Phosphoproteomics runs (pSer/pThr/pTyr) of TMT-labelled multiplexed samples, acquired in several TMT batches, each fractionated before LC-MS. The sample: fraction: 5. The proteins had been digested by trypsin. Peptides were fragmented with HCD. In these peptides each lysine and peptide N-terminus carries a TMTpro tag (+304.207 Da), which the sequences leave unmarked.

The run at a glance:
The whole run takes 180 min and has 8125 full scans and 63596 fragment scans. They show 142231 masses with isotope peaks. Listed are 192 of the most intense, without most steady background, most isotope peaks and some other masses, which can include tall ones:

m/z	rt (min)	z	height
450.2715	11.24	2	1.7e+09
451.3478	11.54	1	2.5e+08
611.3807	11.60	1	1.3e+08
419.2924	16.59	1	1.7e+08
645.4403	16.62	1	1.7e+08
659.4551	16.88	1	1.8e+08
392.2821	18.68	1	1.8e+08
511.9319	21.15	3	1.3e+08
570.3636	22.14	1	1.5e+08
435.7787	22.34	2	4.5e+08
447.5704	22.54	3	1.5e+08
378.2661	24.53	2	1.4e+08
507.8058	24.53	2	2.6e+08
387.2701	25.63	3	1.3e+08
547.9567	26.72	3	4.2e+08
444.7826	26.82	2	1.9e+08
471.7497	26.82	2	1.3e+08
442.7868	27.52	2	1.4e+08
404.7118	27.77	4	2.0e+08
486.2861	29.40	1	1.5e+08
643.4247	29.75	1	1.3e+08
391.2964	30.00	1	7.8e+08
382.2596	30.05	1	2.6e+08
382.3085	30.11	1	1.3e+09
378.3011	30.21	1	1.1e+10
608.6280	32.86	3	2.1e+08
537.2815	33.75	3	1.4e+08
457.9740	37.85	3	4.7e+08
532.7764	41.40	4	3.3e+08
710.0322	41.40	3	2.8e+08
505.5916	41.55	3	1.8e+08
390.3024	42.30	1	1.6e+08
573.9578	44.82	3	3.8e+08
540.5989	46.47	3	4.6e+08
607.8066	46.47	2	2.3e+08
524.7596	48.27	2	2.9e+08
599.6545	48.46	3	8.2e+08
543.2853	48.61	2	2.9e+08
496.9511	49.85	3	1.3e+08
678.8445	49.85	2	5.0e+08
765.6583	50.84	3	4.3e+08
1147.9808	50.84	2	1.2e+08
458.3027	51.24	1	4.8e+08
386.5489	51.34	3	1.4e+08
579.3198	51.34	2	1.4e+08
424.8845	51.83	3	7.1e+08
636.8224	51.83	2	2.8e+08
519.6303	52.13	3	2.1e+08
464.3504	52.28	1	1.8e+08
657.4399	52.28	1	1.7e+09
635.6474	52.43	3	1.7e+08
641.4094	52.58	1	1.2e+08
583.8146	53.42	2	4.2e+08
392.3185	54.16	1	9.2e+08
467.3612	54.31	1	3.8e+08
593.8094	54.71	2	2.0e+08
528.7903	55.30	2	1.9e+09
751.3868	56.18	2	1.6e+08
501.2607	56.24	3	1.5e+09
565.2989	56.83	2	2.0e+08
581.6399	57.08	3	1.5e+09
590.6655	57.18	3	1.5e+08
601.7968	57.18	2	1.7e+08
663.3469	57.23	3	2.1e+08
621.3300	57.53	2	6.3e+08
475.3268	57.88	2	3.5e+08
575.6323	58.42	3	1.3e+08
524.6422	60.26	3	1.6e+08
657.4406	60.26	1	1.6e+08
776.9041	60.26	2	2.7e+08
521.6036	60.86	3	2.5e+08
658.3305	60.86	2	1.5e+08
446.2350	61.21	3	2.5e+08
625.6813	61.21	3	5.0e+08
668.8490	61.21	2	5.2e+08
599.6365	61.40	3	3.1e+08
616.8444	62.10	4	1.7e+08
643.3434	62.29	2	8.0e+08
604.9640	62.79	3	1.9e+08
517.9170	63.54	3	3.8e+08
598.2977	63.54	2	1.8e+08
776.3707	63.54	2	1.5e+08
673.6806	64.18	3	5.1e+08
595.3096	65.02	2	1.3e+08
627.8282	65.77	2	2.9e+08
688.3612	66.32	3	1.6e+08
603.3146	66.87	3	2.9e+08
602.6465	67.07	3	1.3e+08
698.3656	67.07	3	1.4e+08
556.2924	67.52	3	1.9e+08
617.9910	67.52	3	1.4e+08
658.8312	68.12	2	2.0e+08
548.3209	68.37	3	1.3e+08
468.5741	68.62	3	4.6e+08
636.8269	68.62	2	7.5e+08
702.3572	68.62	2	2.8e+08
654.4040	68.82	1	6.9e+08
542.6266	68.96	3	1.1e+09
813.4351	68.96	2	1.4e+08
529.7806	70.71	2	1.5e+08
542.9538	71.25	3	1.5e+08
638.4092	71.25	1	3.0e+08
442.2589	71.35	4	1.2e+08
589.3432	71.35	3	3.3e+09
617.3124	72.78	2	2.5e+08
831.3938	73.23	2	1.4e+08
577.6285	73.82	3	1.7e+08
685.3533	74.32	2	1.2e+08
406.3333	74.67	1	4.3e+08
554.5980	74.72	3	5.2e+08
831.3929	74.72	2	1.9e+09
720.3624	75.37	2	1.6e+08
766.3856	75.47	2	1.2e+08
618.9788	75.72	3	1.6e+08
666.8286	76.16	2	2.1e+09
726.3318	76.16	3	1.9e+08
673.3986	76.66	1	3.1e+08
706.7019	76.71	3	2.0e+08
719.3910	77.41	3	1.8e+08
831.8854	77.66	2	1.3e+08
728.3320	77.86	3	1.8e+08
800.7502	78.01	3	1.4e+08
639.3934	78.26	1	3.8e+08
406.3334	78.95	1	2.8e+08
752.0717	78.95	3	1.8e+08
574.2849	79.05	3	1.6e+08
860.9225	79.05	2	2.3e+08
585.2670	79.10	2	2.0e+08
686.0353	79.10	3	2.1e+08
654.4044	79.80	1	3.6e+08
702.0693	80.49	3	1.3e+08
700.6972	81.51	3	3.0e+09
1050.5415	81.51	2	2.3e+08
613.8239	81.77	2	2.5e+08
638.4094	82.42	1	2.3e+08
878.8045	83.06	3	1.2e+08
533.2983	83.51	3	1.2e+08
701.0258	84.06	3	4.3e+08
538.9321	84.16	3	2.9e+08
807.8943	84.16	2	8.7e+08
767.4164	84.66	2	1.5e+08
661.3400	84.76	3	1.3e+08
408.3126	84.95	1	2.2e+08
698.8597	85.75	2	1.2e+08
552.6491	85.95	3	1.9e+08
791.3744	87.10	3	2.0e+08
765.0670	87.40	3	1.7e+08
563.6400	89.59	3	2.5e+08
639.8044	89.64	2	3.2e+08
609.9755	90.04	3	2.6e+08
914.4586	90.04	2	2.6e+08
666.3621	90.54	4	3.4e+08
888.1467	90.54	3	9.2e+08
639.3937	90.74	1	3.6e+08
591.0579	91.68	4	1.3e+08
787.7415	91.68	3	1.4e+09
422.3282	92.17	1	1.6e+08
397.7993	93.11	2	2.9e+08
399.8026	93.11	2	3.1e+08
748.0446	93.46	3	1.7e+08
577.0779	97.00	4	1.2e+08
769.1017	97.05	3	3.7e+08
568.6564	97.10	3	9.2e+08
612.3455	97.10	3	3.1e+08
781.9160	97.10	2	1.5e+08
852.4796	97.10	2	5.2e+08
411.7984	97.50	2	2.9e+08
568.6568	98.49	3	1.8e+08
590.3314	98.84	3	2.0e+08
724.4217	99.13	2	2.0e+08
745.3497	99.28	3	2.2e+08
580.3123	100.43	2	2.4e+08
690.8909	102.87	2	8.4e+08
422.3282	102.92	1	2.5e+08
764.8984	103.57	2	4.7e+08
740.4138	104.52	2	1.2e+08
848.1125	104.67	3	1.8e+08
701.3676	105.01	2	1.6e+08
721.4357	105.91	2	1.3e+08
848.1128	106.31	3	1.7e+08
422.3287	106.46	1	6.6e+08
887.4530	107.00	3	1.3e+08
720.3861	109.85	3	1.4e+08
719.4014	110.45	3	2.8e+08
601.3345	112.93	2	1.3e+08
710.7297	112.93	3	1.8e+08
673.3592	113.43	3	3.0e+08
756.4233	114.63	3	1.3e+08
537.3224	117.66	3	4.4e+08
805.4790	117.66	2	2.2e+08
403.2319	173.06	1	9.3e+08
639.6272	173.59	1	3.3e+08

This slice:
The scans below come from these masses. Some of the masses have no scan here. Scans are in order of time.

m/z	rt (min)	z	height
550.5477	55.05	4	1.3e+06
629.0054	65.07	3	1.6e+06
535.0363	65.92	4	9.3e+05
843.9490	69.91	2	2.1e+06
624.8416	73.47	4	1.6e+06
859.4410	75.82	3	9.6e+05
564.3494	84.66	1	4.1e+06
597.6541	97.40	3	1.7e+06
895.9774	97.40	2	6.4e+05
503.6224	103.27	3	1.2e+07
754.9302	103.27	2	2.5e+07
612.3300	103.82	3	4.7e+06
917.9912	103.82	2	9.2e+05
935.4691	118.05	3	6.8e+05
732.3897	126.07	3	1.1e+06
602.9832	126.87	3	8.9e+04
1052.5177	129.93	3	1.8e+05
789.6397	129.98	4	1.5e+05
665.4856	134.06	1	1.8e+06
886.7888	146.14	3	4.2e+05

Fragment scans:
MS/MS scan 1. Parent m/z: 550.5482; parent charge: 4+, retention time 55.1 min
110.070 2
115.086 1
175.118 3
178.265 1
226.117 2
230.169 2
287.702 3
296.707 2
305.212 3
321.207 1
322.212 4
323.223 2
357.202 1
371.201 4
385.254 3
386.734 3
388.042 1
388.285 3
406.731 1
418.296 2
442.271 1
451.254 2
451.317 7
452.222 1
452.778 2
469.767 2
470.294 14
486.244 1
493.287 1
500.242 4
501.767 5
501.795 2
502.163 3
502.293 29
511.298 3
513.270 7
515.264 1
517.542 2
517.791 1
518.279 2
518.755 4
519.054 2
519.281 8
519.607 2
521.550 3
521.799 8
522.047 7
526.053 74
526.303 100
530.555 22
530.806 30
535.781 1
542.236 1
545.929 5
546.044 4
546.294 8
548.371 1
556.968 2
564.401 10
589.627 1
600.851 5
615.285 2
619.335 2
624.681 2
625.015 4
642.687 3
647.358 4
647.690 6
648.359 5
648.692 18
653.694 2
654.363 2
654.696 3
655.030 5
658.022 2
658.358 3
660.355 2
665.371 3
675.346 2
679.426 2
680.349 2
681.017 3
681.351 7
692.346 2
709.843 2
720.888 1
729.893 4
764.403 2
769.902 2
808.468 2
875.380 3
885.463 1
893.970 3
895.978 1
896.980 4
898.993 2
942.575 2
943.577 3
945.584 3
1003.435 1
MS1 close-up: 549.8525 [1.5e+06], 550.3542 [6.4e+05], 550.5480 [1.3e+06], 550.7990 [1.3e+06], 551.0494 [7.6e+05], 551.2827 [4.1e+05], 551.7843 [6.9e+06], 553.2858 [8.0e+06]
Assignments:
451.317: y(1) +K
564.401: y(2) +L
679.426: y(3) +D
808.468: y(4) +E
600.851: y(7)(2+) +VHR
665.371: y(8)(2+) +E
729.893: y(9)(2+) +E
418.296: b(1) +I
287.702: b(2)(2+) +R
371.201: b(3)(2+) +S[Phospho]
500.242: b(5)(2+) +EE
545.929: b(10)(3+)
720.888: y(9)-H2O(2+)
764.403: y(10)-H3PO4(2+)
322.212: b(3)-H3PO4(2+)
386.734: b(4)-H3PO4(2+)
451.254: b(5)-H3PO4(2+)
526.053: parent-H3PO4(4+)
546.044: parent-H2O(4+)
546.294: parent-NH3(4+)
110.070: imm H
305.212: whole tag
526.303: parent-H3PO4(4+) isotope
Peptide call: IRS[Phospho]EEVHREDLK (confidence 95%)

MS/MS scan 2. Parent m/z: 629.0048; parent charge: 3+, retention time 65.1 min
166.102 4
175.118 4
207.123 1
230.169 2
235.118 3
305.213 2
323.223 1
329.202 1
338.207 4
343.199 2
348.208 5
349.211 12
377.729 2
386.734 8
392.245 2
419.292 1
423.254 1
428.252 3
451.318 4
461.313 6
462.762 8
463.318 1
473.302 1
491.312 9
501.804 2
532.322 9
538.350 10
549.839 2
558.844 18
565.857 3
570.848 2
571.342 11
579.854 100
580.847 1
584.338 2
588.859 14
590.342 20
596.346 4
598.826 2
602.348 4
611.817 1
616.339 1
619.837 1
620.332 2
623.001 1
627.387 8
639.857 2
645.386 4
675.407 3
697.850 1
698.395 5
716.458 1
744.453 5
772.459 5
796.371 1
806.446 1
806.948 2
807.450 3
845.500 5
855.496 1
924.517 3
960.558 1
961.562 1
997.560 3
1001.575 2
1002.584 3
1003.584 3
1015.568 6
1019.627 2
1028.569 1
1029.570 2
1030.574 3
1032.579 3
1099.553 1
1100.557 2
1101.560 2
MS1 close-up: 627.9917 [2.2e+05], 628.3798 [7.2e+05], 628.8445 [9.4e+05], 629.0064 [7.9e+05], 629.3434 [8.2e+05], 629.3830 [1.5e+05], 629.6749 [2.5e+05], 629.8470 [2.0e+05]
Assignments:
451.318: y(1) +K
538.350: y(2) +S
675.407: y(3) +H
338.207: y(3)(2+)
772.459: y(4) +P
386.734: y(4)(2+)
697.850: y(10)(2+)
392.245: b(1) +S
491.312: b(2) +V
645.386: b(4) +PG
744.453: b(5) +V
845.500: b(6) +T
329.202: y(3)-H2O(2+)
377.729: y(4)-H2O(2+)
855.496: y(5)-H3PO4
428.252: y(5)-H3PO4(2+)
698.395: y(11)-H3PO4(2+)
473.302: b(2)-H2O
1015.568: b(8)-H3PO4
463.318: a(2)
716.458: a(5)
596.346: parent-H3PO4(3+)
623.001: parent-H2O(3+)
305.213: whole tag
Peptide call: SVPGVTST[Phospho]PHSK (confidence 95%)

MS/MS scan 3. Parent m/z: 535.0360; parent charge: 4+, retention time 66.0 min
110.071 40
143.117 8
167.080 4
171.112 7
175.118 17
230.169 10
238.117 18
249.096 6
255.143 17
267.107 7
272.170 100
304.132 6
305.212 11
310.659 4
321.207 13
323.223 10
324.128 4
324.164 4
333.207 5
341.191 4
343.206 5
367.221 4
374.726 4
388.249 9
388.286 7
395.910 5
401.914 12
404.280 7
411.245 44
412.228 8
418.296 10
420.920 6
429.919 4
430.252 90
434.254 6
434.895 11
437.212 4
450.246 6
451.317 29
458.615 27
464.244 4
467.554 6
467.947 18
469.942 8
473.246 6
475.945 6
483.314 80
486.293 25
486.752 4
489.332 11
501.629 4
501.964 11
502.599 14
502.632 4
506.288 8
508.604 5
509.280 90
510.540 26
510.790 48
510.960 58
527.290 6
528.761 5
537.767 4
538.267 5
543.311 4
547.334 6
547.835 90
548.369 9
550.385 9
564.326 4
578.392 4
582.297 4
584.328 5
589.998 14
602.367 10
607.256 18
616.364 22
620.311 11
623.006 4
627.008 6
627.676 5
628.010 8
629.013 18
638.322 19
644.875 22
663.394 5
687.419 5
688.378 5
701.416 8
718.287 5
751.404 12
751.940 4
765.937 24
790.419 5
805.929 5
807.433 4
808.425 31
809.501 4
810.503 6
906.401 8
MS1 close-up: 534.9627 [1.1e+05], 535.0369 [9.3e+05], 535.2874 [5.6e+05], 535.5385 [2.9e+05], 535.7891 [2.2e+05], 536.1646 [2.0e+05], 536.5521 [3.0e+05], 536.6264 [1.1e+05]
Assignments:
175.118: y(1) +R
272.170: y(2) +P
607.256: y(5) +PAS[Phospho]
304.132: y(5)(2+)
906.401: y(8) +GLE
418.296: b(1) +L
483.314: b(3)(2+) +KD
547.835: b(4)(2+) +E
616.364: b(5)(2+) +H
411.245: b(5)(3+)
644.875: b(6)(2+) +G
430.252: b(6)(3+)
701.416: b(7)(2+) +L
467.947: b(7)(3+)
765.937: b(8)(2+) +E
510.960: b(8)(3+)
543.311: b(9)(3+) +P
255.143: y(2)-NH3
341.191: y(3)-H3PO4
412.228: y(4)-H3PO4
509.280: y(5)-H3PO4
638.322: y(6)-H3PO4
718.287: y(6)-H2O
751.404: y(7)-H3PO4
808.425: y(8)-H3PO4
473.246: y(9)-H3PO4(2+)
537.767: y(10)-H3PO4(2+)
510.540: parent-H3PO4(4+)
143.117: int(GL-CO)
171.112: int(GL)
249.096: int(EH-H2O)
267.107: int(EH)
324.128: int(EHG)
437.212: int(EHGL)
110.071: imm H
305.212: whole tag
510.790: parent-H3PO4(4+) isotope
538.267: y(10)-H3PO4(2+) isotope
Peptide call: LKDEHGLEPAS[Phospho]PR (confidence 98%)

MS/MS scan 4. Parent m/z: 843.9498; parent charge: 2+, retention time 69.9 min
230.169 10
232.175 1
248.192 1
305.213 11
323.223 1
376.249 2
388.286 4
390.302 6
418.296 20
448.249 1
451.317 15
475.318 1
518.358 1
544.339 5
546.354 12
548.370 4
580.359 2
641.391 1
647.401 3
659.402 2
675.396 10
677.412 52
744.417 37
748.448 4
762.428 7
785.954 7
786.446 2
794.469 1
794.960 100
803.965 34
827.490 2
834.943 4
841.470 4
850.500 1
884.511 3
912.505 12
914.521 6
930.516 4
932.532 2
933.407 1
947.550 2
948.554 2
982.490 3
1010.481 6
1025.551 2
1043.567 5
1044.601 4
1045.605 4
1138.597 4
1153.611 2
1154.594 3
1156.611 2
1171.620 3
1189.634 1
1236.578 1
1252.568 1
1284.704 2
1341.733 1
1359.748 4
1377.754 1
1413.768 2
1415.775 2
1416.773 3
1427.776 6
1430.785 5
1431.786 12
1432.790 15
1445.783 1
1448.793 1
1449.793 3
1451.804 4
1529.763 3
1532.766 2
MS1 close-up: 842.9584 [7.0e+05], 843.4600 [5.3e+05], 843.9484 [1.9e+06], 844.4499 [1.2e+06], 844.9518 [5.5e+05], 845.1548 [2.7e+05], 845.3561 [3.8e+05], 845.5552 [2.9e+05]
Assignments:
451.317: y(1) +K
580.359: y(2) +E
677.412: y(3) +P
748.448: y(4) +A
418.296: b(1) +L
546.354: b(2) +Q
675.396: b(3) +E
1010.481: b(6) +S[Phospho]PA
1236.578: b(8) +PE
659.402: y(3)-H2O
827.490: y(5)-H2O
914.521: y(6)-H3PO4
1043.567: y(7)-H3PO4
1171.620: y(8)-H3PO4
1252.568: y(8)-NH3
744.417: b(4)-H3PO4
841.470: b(5)-H3PO4
912.505: b(6)-H3PO4
1138.597: b(8)-H3PO4
390.302: a(1)
518.358: a(2)
647.401: a(3)
982.490: a(6)
794.960: parent-H3PO4(2+)
834.943: parent-H2O(2+)
305.213: whole tag
Peptide call: LQES[Phospho]PAPEK (confidence 55%)

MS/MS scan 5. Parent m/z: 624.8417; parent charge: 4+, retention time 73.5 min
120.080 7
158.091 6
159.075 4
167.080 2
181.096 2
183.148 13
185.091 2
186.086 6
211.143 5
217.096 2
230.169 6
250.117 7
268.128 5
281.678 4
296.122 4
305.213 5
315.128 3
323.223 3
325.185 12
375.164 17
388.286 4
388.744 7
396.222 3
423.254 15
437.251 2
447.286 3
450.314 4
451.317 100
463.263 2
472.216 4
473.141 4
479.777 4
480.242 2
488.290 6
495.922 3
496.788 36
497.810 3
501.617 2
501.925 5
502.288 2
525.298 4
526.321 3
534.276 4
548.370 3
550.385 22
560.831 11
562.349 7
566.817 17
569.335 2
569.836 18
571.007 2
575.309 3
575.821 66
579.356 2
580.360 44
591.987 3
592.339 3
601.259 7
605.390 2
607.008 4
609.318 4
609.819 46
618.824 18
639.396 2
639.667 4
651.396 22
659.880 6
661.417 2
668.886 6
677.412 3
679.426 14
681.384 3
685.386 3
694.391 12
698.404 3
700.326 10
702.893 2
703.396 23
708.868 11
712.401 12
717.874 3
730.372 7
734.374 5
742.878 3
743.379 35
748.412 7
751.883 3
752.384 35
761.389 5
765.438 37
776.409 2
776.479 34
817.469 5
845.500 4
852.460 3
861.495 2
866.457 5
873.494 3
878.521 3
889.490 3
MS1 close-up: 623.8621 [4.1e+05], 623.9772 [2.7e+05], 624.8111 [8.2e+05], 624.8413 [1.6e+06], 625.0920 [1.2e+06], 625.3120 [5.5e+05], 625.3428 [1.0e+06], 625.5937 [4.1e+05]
Assignments:
451.317: y(1) +K
580.360: y(2) +E
651.396: y(3) +A
765.438: y(4) +N
878.521: y(5) +I
488.290: y(6)(2+) +P
575.309: b(5)(2+)
618.824: b(6)(2+) +S
717.874: b(8)(2+) +PT
761.389: b(9)(2+) +S
866.457: b(11)(2+) +PI
562.349: y(2)-H2O
281.678: y(2)-H2O(2+)
748.412: y(4)-NH3
861.495: y(5)-NH3
479.777: y(6)-NH3(2+)
447.286: b(3)-H3PO4(2+)
497.810: b(4)-H3PO4(2+)
526.321: b(5)-H3PO4(2+)
569.836: b(6)-H3PO4(2+)
609.819: b(6)-H2O(2+)
668.886: b(8)-H3PO4(2+)
708.868: b(8)-H2O(2+)
712.401: b(9)-H3PO4(2+)
752.384: b(9)-H2O(2+)
817.469: b(11)-H3PO4(2+)
158.091: int(NA-CO)
159.075: int(TG)
167.080: int(SP-H2O)
183.148: int(PI-CO)
185.091: int(SP)
186.086: int(NA)
211.143: int(PI)
315.128: int(NAE)
325.185: int(PIN)
396.222: int(PINA)
305.213: whole tag
Peptide call: KSS[Phospho]TGSPTSPINAEK (confidence 50%); or KS[Phospho]STGSPTSPINAEK (confidence 30%); or KS[Phospho]STGSPTSPLNAEK (confidence 15%)

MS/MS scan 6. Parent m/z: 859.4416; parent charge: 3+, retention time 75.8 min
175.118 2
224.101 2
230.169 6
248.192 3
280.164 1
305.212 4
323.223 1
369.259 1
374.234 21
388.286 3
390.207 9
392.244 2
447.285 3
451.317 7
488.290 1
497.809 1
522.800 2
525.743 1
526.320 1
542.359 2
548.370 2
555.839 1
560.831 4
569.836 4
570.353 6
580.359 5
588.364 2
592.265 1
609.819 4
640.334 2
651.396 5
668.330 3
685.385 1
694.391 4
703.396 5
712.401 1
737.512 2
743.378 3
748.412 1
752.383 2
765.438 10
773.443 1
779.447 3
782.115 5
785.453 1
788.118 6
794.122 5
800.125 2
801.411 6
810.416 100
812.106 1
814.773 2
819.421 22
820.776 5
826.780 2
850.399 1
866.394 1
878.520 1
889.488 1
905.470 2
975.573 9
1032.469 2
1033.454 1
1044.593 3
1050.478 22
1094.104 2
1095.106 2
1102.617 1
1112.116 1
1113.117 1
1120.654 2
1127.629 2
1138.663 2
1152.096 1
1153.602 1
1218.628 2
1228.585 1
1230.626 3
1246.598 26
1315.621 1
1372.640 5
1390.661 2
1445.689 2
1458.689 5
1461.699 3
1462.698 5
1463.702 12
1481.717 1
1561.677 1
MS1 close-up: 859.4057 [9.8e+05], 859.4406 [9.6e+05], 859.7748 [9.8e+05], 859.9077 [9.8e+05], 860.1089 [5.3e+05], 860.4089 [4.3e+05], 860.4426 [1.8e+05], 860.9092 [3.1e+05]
Assignments:
451.317: y(1) +K
580.359: y(2) +E
651.396: y(3) +A
765.438: y(4) +N
878.520: y(5) +I
975.573: y(6) +P
488.290: y(6)(2+)
737.512: b(1) +K
369.259: b(1)(2+)
748.412: y(4)-NH3
1044.593: y(7)-H3PO4
522.800: y(7)-H3PO4(2+)
447.285: b(3)-H3PO4(2+)
497.809: b(4)-H3PO4(2+)
526.320: b(5)-H3PO4(2+)
1138.663: b(6)-H3PO4
1218.628: b(6)-H2O
569.836: b(6)-H3PO4(2+)
609.819: b(6)-H2O(2+)
752.383: b(9)-H3PO4(2+)
826.780: parent-H3PO4(3+)
305.212: whole tag
Peptide call: KSS[Phospho]TGSPTS[Phospho]PINAEK (confidence 55%); or KS[Phospho]STGSPTS[Phospho]PINAEK (confidence 35%)
The fragments leave the site open.

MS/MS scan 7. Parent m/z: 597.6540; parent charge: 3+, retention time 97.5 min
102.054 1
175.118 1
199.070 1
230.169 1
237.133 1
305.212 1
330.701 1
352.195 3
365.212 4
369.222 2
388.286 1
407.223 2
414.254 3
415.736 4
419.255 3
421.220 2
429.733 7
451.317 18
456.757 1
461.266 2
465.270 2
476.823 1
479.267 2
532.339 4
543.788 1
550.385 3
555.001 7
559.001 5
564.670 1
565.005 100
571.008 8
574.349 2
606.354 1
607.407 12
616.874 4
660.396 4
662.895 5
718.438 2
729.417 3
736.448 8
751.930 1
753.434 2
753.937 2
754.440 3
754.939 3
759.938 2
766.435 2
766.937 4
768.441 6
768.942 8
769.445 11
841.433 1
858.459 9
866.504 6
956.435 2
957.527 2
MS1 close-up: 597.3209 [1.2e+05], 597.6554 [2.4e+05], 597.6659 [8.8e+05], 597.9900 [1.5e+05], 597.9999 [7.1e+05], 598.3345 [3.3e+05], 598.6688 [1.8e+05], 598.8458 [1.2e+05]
Assignments:
451.317: y(1) +K
550.385: y(2) +V
607.407: y(3) +G
736.448: y(4) +E
419.255: b(1) +N
532.339: b(2) +L
660.396: b(3) +Q
956.435: b(5) +S[Phospho]E
718.438: y(4)-H2O
729.417: b(4)-H3PO4
858.459: b(5)-H3PO4
957.527: b(6)-H3PO4
102.054: imm E
305.212: whole tag
Peptide call: NLQS[Phospho]EVEGVK (confidence 99%)

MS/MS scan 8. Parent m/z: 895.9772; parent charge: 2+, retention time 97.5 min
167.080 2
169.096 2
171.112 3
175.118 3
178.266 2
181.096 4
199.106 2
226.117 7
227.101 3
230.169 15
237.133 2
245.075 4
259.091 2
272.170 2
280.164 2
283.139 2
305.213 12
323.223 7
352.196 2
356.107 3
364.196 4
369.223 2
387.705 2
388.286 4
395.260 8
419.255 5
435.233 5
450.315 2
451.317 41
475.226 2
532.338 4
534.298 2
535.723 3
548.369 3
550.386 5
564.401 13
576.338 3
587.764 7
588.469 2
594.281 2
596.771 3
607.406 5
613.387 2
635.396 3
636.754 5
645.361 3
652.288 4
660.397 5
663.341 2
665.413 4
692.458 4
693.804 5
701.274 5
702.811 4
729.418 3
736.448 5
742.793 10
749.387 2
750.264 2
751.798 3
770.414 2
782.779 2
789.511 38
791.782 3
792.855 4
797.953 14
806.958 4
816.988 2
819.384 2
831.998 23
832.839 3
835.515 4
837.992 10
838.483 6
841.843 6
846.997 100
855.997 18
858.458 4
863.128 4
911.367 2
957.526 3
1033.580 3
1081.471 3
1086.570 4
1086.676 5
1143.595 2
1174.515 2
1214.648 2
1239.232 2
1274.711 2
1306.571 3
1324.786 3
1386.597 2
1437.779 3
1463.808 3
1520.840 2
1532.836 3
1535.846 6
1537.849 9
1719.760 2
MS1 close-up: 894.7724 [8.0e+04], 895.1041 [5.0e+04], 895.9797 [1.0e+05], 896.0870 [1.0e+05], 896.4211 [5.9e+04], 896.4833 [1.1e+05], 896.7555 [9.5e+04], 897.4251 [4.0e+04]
The same neutral mass as scan 7, in a different charge state and at about the same time. Recurring here: scan 7's b(1), b(2), b(3), y(1), y(2), y(3) and y(4).
Assignments:
451.317: y(1) +K
550.386: y(2) +V
607.406: y(3) +G
736.448: y(4) +E
835.515: y(5) +V
419.255: b(1) +N
532.338: b(2) +L
660.397: b(3) +Q
1033.580: y(7)-H3PO4
1274.711: y(9)-H3PO4
729.418: b(4)-H3PO4
858.458: b(5)-H3PO4
957.526: b(6)-H3PO4
1086.570: b(7)-H3PO4
1143.595: b(8)-H3PO4
305.213: whole tag
Peptide call: NLQS[Phospho]EVEGVK (confidence 99%)

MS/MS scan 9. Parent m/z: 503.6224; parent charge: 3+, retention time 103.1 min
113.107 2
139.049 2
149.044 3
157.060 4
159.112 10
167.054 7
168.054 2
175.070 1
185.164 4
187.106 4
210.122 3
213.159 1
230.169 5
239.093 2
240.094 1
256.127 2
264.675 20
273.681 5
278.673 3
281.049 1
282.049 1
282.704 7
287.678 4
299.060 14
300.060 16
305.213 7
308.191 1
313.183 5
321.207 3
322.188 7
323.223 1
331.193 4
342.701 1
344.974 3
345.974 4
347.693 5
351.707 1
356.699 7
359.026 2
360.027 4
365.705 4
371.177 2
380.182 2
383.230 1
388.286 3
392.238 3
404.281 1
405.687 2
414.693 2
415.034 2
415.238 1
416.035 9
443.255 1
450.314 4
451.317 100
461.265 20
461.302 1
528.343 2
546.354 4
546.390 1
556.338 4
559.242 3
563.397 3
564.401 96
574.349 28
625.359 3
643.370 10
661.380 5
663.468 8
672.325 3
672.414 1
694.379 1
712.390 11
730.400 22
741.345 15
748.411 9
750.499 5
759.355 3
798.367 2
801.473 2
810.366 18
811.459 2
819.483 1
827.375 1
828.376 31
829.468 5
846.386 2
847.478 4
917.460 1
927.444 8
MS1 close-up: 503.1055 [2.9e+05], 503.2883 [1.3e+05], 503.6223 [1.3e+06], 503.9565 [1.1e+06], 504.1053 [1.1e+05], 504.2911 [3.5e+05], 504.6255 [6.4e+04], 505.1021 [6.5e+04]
Assignments:
451.317: y(1) +K
564.401: y(2) +L
282.704: y(2)(2+)
663.468: y(3) +V
750.499: y(4) +S
559.242: b(2) +SS[Phospho]
672.325: b(3) +I
759.355: b(4) +S
846.386: b(5) +S
546.390: y(2)-H2O
461.265: b(2)-H3PO4
574.349: b(3)-H3PO4
661.380: b(4)-H3PO4
741.345: b(4)-H2O
748.411: b(5)-H3PO4
828.376: b(5)-H2O
847.478: b(6)-H3PO4
927.444: b(6)-H2O
157.060: int(SS-H2O)
159.112: int(SV-CO)
175.070: int(SS)
185.164: int(VL-CO)
187.106: int(SV)
213.159: int(VL)
305.213: whole tag
Peptide call: SS[Phospho]ISSVLK (confidence 85%); or S[Phospho]SISSVLK (confidence 15%)
The fragments leave the site open.

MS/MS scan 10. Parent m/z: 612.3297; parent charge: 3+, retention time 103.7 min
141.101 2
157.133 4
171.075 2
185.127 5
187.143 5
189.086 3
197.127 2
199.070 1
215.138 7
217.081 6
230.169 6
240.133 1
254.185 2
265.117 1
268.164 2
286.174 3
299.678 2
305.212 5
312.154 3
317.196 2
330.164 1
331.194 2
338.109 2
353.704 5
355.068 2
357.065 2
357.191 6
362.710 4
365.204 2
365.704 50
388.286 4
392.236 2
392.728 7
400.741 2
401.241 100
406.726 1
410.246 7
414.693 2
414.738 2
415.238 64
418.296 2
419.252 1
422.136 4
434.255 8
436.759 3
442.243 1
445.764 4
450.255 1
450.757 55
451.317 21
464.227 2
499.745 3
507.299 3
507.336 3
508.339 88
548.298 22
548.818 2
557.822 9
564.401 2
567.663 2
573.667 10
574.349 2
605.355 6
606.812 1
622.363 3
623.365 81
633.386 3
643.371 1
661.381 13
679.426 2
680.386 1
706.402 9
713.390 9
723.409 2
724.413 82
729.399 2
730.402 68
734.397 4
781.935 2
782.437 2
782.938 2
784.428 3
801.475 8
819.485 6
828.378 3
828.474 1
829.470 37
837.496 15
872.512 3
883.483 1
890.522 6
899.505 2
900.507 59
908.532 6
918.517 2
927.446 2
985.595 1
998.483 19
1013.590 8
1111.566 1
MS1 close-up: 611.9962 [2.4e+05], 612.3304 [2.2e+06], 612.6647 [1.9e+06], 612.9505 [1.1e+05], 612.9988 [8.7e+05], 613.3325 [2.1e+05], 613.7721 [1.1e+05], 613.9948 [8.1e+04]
Assignments:
451.317: y(1) +K
508.339: y(2) +G
623.365: y(3) +D
724.413: y(4) +T
362.710: y(4)(2+)
837.496: y(5) +L
419.252: y(5)(2+)
908.532: y(6) +A
434.255: b(1) +E
548.298: b(2) +N
661.381: b(3) +I
828.378: b(4) +S[Phospho]
927.446: b(5) +V
998.483: b(6) +A
1111.566: b(7) +L
605.355: y(3)-H2O
706.402: y(4)-H2O
353.704: y(4)-H2O(2+)
819.485: y(5)-H2O
410.246: y(5)-H2O(2+)
890.522: y(6)-H2O
445.764: y(6)-H2O(2+)
643.371: b(3)-H2O
730.402: b(4)-H3PO4
829.470: b(5)-H3PO4
900.507: b(6)-H3PO4
1013.590: b(7)-H3PO4
633.386: a(3)
157.133: int(AL-CO)
185.127: int(AL)
187.143: int(LT-CO)
189.086: int(TD-CO)
197.127: int(LT-H2O)
199.070: int(TD-H2O)
215.138: int(LT)
217.081: int(TD)
268.164: int(ALT-H2O)
286.174: int(ALT)
312.154: int(LTD-H2O)
330.164: int(LTD)
338.109: int(S[Phospho]VA)
305.212: whole tag
Peptide call: ENIS[Phospho]VALTDGK (confidence 99%)

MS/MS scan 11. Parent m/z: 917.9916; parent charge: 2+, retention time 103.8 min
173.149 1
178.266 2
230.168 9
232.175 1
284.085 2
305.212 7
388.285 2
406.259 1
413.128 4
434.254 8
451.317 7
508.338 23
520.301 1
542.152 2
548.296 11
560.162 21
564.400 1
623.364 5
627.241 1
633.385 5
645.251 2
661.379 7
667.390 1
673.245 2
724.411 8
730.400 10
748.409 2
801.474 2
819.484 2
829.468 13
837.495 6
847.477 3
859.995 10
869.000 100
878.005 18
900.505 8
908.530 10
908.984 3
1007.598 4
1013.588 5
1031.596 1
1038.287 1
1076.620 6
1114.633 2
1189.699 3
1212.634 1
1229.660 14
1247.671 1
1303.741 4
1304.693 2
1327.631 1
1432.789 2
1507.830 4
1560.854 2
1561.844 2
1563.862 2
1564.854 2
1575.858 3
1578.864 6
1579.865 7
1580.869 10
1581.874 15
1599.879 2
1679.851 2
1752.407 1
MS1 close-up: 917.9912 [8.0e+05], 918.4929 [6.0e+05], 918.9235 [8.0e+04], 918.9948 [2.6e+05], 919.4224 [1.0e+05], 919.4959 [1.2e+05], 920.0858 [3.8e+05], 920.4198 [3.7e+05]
Same neutral mass as scan 10, at another charge and at about the same time. Recurring here: scan 10's b(2), b(3), y(1), y(2), y(3), y(4), y(5) and y(6).
Assignments:
451.317: y(1) +K
508.338: y(2) +G
623.364: y(3) +D
724.411: y(4) +T
837.495: y(5) +L
908.530: y(6) +A
1007.598: y(7) +V
434.254: b(1) +E
548.296: b(2) +N
661.379: b(3) +I
1327.631: b(9)
819.484: y(5)-H2O
1076.620: y(8)-H3PO4
1189.699: y(9)-H3PO4
1303.741: y(10)-H3PO4
730.400: b(4)-H3PO4
829.468: b(5)-H3PO4
900.505: b(6)-H3PO4
1013.588: b(7)-H3PO4
1114.633: b(8)-H3PO4
1229.660: b(9)-H3PO4
406.259: a(1)
520.301: a(2)
633.385: a(3)
869.000: parent-H3PO4(2+)
908.984: parent-H2O(2+)
305.212: whole tag
Peptide call: ENIS[Phospho]VALTDGK (confidence 98%)

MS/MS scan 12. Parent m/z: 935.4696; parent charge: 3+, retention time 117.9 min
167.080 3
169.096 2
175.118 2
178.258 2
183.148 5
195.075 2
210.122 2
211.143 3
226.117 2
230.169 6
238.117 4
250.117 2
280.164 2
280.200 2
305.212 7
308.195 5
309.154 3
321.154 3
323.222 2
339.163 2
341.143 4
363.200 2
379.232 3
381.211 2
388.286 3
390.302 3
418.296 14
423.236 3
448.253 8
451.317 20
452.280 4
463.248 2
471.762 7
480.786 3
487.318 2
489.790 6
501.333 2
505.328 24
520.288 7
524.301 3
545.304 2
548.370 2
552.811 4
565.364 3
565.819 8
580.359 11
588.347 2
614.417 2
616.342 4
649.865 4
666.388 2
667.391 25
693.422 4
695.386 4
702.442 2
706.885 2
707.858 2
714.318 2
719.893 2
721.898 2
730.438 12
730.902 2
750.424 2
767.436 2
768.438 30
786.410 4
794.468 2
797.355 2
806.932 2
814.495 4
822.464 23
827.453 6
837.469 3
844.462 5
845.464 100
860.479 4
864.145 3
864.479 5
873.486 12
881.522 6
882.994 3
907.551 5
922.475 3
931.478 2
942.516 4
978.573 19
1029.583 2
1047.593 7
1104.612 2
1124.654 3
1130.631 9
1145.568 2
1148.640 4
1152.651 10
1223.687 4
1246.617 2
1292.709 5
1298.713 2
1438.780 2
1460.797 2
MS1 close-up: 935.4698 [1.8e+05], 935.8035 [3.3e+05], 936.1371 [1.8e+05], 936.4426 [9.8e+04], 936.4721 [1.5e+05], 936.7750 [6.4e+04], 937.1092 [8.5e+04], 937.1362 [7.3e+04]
Assignments:
451.317: y(1) +K
580.359: y(2) +E
667.391: y(3) +S
768.438: y(4) +T
881.522: y(5) +L
978.573: y(6) +P
489.790: y(6)(2+)
1145.568: y(7) +S[Phospho]
1246.617: y(8) +T
707.858: y(10)(2+) +PA
418.296: b(1) +L
505.328: b(2) +S
730.438: b(4) +PQ
845.464: b(5) +D
942.516: b(6) +P
1152.651: b(8) +PL
1223.687: b(9) +A
750.424: y(4)-H2O
480.786: y(6)-H2O(2+)
1047.593: y(7)-H3PO4
524.301: y(7)-H3PO4(2+)
1148.640: y(8)-H3PO4
931.478: y(15)-H3PO4(2+)
487.318: b(2)-H2O
827.453: b(5)-H2O
1292.709: b(10)-H3PO4
1460.797: b(12)-H3PO4
390.302: a(1)
702.442: a(4)
1124.654: a(8)
169.096: int(PA)
183.148: int(PL-CO)
211.143: int(PL)
226.117: int(PQ)
308.195: int(PPL)
341.143: int(PQD)
379.232: int(PPLA)
305.212: whole tag
Peptide call: LSPQDPPLAS[Phospho]PATS[Phospho]PLTSEK (confidence 99%)

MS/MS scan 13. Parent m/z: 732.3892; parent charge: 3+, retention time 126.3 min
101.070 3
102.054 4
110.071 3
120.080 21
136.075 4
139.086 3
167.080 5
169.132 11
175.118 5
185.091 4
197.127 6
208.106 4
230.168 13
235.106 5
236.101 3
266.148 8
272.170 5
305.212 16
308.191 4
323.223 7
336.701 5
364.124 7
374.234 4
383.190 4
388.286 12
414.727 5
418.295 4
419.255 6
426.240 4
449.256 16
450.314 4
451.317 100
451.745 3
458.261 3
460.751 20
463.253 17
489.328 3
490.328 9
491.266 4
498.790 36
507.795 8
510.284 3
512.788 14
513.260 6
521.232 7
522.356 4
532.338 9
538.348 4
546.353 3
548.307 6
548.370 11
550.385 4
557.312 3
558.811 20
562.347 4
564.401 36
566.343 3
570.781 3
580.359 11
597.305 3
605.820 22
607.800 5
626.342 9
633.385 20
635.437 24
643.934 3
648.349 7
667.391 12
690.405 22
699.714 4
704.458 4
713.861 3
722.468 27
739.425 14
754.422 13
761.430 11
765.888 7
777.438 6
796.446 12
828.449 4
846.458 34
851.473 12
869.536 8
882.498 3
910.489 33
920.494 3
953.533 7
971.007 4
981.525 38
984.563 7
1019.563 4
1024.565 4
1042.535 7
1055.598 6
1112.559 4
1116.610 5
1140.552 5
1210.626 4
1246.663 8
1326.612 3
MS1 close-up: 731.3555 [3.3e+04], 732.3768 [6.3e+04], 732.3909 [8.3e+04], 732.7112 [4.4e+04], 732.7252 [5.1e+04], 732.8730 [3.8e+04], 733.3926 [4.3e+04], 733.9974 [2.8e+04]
Assignments:
451.317: y(1) +K
564.401: y(2) +I
635.437: y(3) +A
722.468: y(4) +S
869.536: y(5) +F
984.563: y(6) +D
1055.598: y(7) +A
419.255: b(1) +N
532.338: b(2) +I
633.385: b(3) +T
690.405: b(4) +G
777.438: b(5) +S
1140.552: b(8) +S[Phospho]PV
1326.612: b(10) +AD
704.458: y(4)-H2O
846.458: b(6)-H3PO4
1112.559: a(8)
364.124: int(S[Phospho]PV)
383.190: int(PVAD)
120.080: imm F
305.212: whole tag
Peptide call: NITGSS[Phospho]PVADFSAIK (confidence 98%)

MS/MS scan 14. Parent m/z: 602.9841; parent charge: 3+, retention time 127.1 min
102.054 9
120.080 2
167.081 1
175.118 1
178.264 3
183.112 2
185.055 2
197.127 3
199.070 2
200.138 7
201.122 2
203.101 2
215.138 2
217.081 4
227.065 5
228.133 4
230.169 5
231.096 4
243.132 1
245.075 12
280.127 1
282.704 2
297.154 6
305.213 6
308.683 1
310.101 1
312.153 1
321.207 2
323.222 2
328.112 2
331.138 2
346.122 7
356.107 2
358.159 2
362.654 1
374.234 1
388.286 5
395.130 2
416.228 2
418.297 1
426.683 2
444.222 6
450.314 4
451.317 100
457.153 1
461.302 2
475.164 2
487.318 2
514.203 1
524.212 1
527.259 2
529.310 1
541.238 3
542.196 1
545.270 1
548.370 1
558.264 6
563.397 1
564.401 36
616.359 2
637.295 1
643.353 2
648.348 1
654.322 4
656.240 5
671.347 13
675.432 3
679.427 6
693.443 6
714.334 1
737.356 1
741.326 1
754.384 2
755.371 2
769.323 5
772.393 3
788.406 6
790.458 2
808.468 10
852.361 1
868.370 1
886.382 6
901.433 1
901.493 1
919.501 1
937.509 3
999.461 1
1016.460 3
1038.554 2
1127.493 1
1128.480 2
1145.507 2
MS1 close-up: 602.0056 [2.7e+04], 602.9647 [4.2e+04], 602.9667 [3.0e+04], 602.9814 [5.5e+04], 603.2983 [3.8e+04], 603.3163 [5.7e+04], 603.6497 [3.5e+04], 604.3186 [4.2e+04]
Assignments:
451.317: y(1) +K
564.401: y(2) +L
282.704: y(2)(2+)
679.427: y(3) +D
808.468: y(4) +E
714.334: b(3) +S[Phospho]LE
886.382: b(5) +GD
999.461: b(6) +L
790.458: y(4)-H2O
487.318: b(2)-H3PO4
616.359: b(3)-H3PO4
788.406: b(5)-H3PO4
868.370: b(5)-H2O
901.493: b(6)-H3PO4
215.138: int(LE-CO)
217.081: int(ED-CO)
227.065: int(ED-H2O)
243.132: int(LE)
245.075: int(ED)
358.159: int(DLE)
102.054: imm E
305.213: whole tag
Peptide call: S[Phospho]LEGDLEDLK (confidence 95%)

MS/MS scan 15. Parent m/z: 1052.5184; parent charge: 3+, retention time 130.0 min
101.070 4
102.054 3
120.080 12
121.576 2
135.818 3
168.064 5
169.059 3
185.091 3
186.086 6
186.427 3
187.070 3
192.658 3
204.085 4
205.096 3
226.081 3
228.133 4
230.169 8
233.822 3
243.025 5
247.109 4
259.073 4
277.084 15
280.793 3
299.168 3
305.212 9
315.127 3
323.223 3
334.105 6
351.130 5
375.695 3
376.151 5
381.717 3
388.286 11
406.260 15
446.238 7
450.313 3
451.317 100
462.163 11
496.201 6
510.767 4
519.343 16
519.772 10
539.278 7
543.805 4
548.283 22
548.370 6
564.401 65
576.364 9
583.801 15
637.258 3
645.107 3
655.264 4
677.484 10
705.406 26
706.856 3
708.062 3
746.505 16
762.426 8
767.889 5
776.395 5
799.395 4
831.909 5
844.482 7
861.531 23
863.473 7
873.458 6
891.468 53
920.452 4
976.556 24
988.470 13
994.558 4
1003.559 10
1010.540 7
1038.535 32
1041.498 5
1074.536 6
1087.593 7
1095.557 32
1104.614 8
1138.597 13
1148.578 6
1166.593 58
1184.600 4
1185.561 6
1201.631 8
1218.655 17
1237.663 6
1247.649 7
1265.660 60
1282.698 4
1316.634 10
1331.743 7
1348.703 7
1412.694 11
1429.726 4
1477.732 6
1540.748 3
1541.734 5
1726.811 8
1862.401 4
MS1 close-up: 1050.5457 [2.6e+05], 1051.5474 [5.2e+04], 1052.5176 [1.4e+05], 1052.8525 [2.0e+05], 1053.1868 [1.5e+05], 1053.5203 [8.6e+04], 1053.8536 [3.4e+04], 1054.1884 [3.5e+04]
Assignments:
451.317: y(1) +K
564.401: y(2) +L
677.484: y(3) +I
844.482: y(4) +S[Phospho]
1074.536: y(6) +DD
1316.634: y(8) +NQ
1429.726: y(9) +L
406.260: b(1) +T
519.343: b(2) +L
576.364: b(3) +G
705.406: b(4) +E
762.426: b(5) +G
891.468: b(6) +E
1038.535: b(7) +F
1095.557: b(8) +G
1166.593: b(9) +A
1265.660: b(10) +V
1412.694: b(11) +M[Oxidation]
1541.734: b(12) +E
1726.811: b(14) +GQ
746.505: y(4)-H3PO4
861.531: y(5)-H3PO4
976.556: y(6)-H3PO4
1104.614: y(7)-H3PO4
1185.561: y(7)-NH3
1218.655: y(8)-H3PO4
1331.743: y(9)-H3PO4
706.856: y(9)-NH3(2+)
1540.748: y(10)-NH3
799.395: y(11)-NH3(2+)
873.458: b(6)-H2O
1148.578: b(9)-H2O
1247.649: b(10)-H2O
1348.703: b(11)-CH4SO
1477.732: b(12)-CH4SO
548.370: a(3)
863.473: a(6)
1010.540: a(7)
1138.597: a(9)
1237.663: a(10)
169.059: int(GE-H2O)
186.086: int(GQ)
187.070: int(GE)
205.096: int(FG)
228.133: int(LN)
247.109: int(VM[Oxidation])
259.073: int(M[Oxidation]E-H2O)
277.084: int(M[Oxidation]E)
299.168: int(GQL)
315.127: int(EGQ)
334.105: int(M[Oxidation]EG)
376.151: int(VM[Oxidation]E)
462.163: int(M[Oxidation]EGQ)
101.070: imm Q
102.054: imm E
120.080: imm F
305.212: whole tag
Peptide call: TLGEGEFGAVM[Oxidation]EGQLNQDDS[Phospho]ILK (confidence 99%)

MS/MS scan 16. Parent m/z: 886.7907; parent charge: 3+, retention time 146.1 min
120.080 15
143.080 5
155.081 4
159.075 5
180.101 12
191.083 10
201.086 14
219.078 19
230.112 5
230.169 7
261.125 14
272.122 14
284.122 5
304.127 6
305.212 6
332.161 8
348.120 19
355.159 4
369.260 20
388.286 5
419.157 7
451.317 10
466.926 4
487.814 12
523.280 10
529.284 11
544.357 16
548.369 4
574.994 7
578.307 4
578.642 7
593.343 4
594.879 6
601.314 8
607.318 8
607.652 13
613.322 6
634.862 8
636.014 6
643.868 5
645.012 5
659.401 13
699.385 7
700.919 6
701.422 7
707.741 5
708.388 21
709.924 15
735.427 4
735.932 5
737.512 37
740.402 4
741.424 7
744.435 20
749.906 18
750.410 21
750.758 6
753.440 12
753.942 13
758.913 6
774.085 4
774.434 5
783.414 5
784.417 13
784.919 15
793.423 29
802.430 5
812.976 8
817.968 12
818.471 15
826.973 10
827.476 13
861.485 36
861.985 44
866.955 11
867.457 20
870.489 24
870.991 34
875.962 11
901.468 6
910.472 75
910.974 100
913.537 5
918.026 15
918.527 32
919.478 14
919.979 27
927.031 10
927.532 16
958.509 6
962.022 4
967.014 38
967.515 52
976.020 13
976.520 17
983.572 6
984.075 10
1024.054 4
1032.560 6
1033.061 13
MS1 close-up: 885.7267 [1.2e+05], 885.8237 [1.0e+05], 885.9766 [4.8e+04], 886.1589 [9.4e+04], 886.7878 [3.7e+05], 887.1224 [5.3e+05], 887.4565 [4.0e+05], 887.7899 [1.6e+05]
Assignments:
737.512: b(1) +K
369.260: b(1)(2+)
593.343: b(5)(2+)
643.868: b(6)(2+) +T
708.388: b(7)(2+) +E
758.913: b(8)(2+) +T
802.430: b(9)(2+) +S
875.962: b(10)(2+) +F
919.478: b(11)(2+) +S
976.020: b(12)(2+) +L
1032.560: b(13)(2+) +L
159.075: y(2)-H2O
230.112: y(3)-H2O
487.814: b(4)-H3PO4(2+)
544.357: b(5)-H3PO4(2+)
594.879: b(6)-H3PO4(2+)
634.862: b(6)-H2O(2+)
659.401: b(7)-H3PO4(2+)
699.385: b(7)-H2O(2+)
709.924: b(8)-H3PO4(2+)
749.906: b(8)-H2O(2+)
753.440: b(9)-H3PO4(2+)
793.423: b(9)-H2O(2+)
826.973: b(10)-H3PO4(2+)
866.955: b(10)-H2O(2+)
870.489: b(11)-H3PO4(2+)
910.472: b(11)-H2O(2+)
927.031: b(12)-H3PO4(2+)
967.014: b(12)-H2O(2+)
967.515: b(12)-NH3(2+)
983.572: b(13)-H3PO4(2+)
1024.054: b(13)-NH3(2+)
143.080: int(AA)
191.083: int(M[Oxidation]A-CO)
201.086: int(AE)
219.078: int(M[Oxidation]A)
261.125: int(LM[Oxidation])
272.122: int(AEA)
332.161: int(LM[Oxidation]A)
348.120: int(M[Oxidation]AE)
419.157: int(M[Oxidation]AEA)
120.080: imm F
305.212: whole tag
750.410: b(8)-H2O(2+) isotope
753.942: b(9)-H3PO4(2+) isotope
827.476: b(10)-H3PO4(2+) isotope
867.457: b(10)-H2O(2+) isotope
870.991: b(11)-H3PO4(2+) isotope
910.974: b(11)-H2O(2+) isotope
919.979: b(11)(2+) isotope
927.532: b(12)-H3PO4(2+) isotope
976.520: b(12)(2+) isotope
984.075: b(13)-H3PO4(2+) isotope
1033.061: b(13)(2+) isotope
Peptide call: KPAS[Phospho]ITETSFSLLM[Oxidation]AEAAS (confidence 98%)

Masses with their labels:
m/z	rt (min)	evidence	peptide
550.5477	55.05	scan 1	IRS[Phospho]EEVHREDLK
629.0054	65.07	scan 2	SVPGVTST[Phospho]PHSK
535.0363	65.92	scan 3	LKDEHGLEPAS[Phospho]PR
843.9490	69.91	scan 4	LQES[Phospho]PAPEK (uncertain)
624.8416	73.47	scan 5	KSS[Phospho]TGSPTSPINAEK (site uncertain)
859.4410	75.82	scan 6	KSS[Phospho]TGSPTS[Phospho]PINAEK (site uncertain)
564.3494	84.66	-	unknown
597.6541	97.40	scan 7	NLQS[Phospho]EVEGVK
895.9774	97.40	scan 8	NLQS[Phospho]EVEGVK
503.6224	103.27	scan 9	SS[Phospho]ISSVLK (site uncertain)
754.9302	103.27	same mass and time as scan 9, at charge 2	SS[Phospho]ISSVLK (site uncertain)
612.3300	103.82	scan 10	ENIS[Phospho]VALTDGK
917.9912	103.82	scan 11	ENIS[Phospho]VALTDGK
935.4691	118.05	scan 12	LSPQDPPLAS[Phospho]PATS[Phospho]PLTSEK
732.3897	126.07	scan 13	NITGSS[Phospho]PVADFSAIK
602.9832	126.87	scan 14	S[Phospho]LEGDLEDLK
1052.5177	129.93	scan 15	TLGEGEFGAVM[Oxidation]EGQLNQDDS[Phospho]ILK
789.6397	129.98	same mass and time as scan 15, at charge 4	TLGEGEFGAVM[Oxidation]EGQLNQDDS[Phospho]ILK
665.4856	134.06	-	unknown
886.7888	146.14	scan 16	KPAS[Phospho]ITETSFSLLM[Oxidation]AEAAS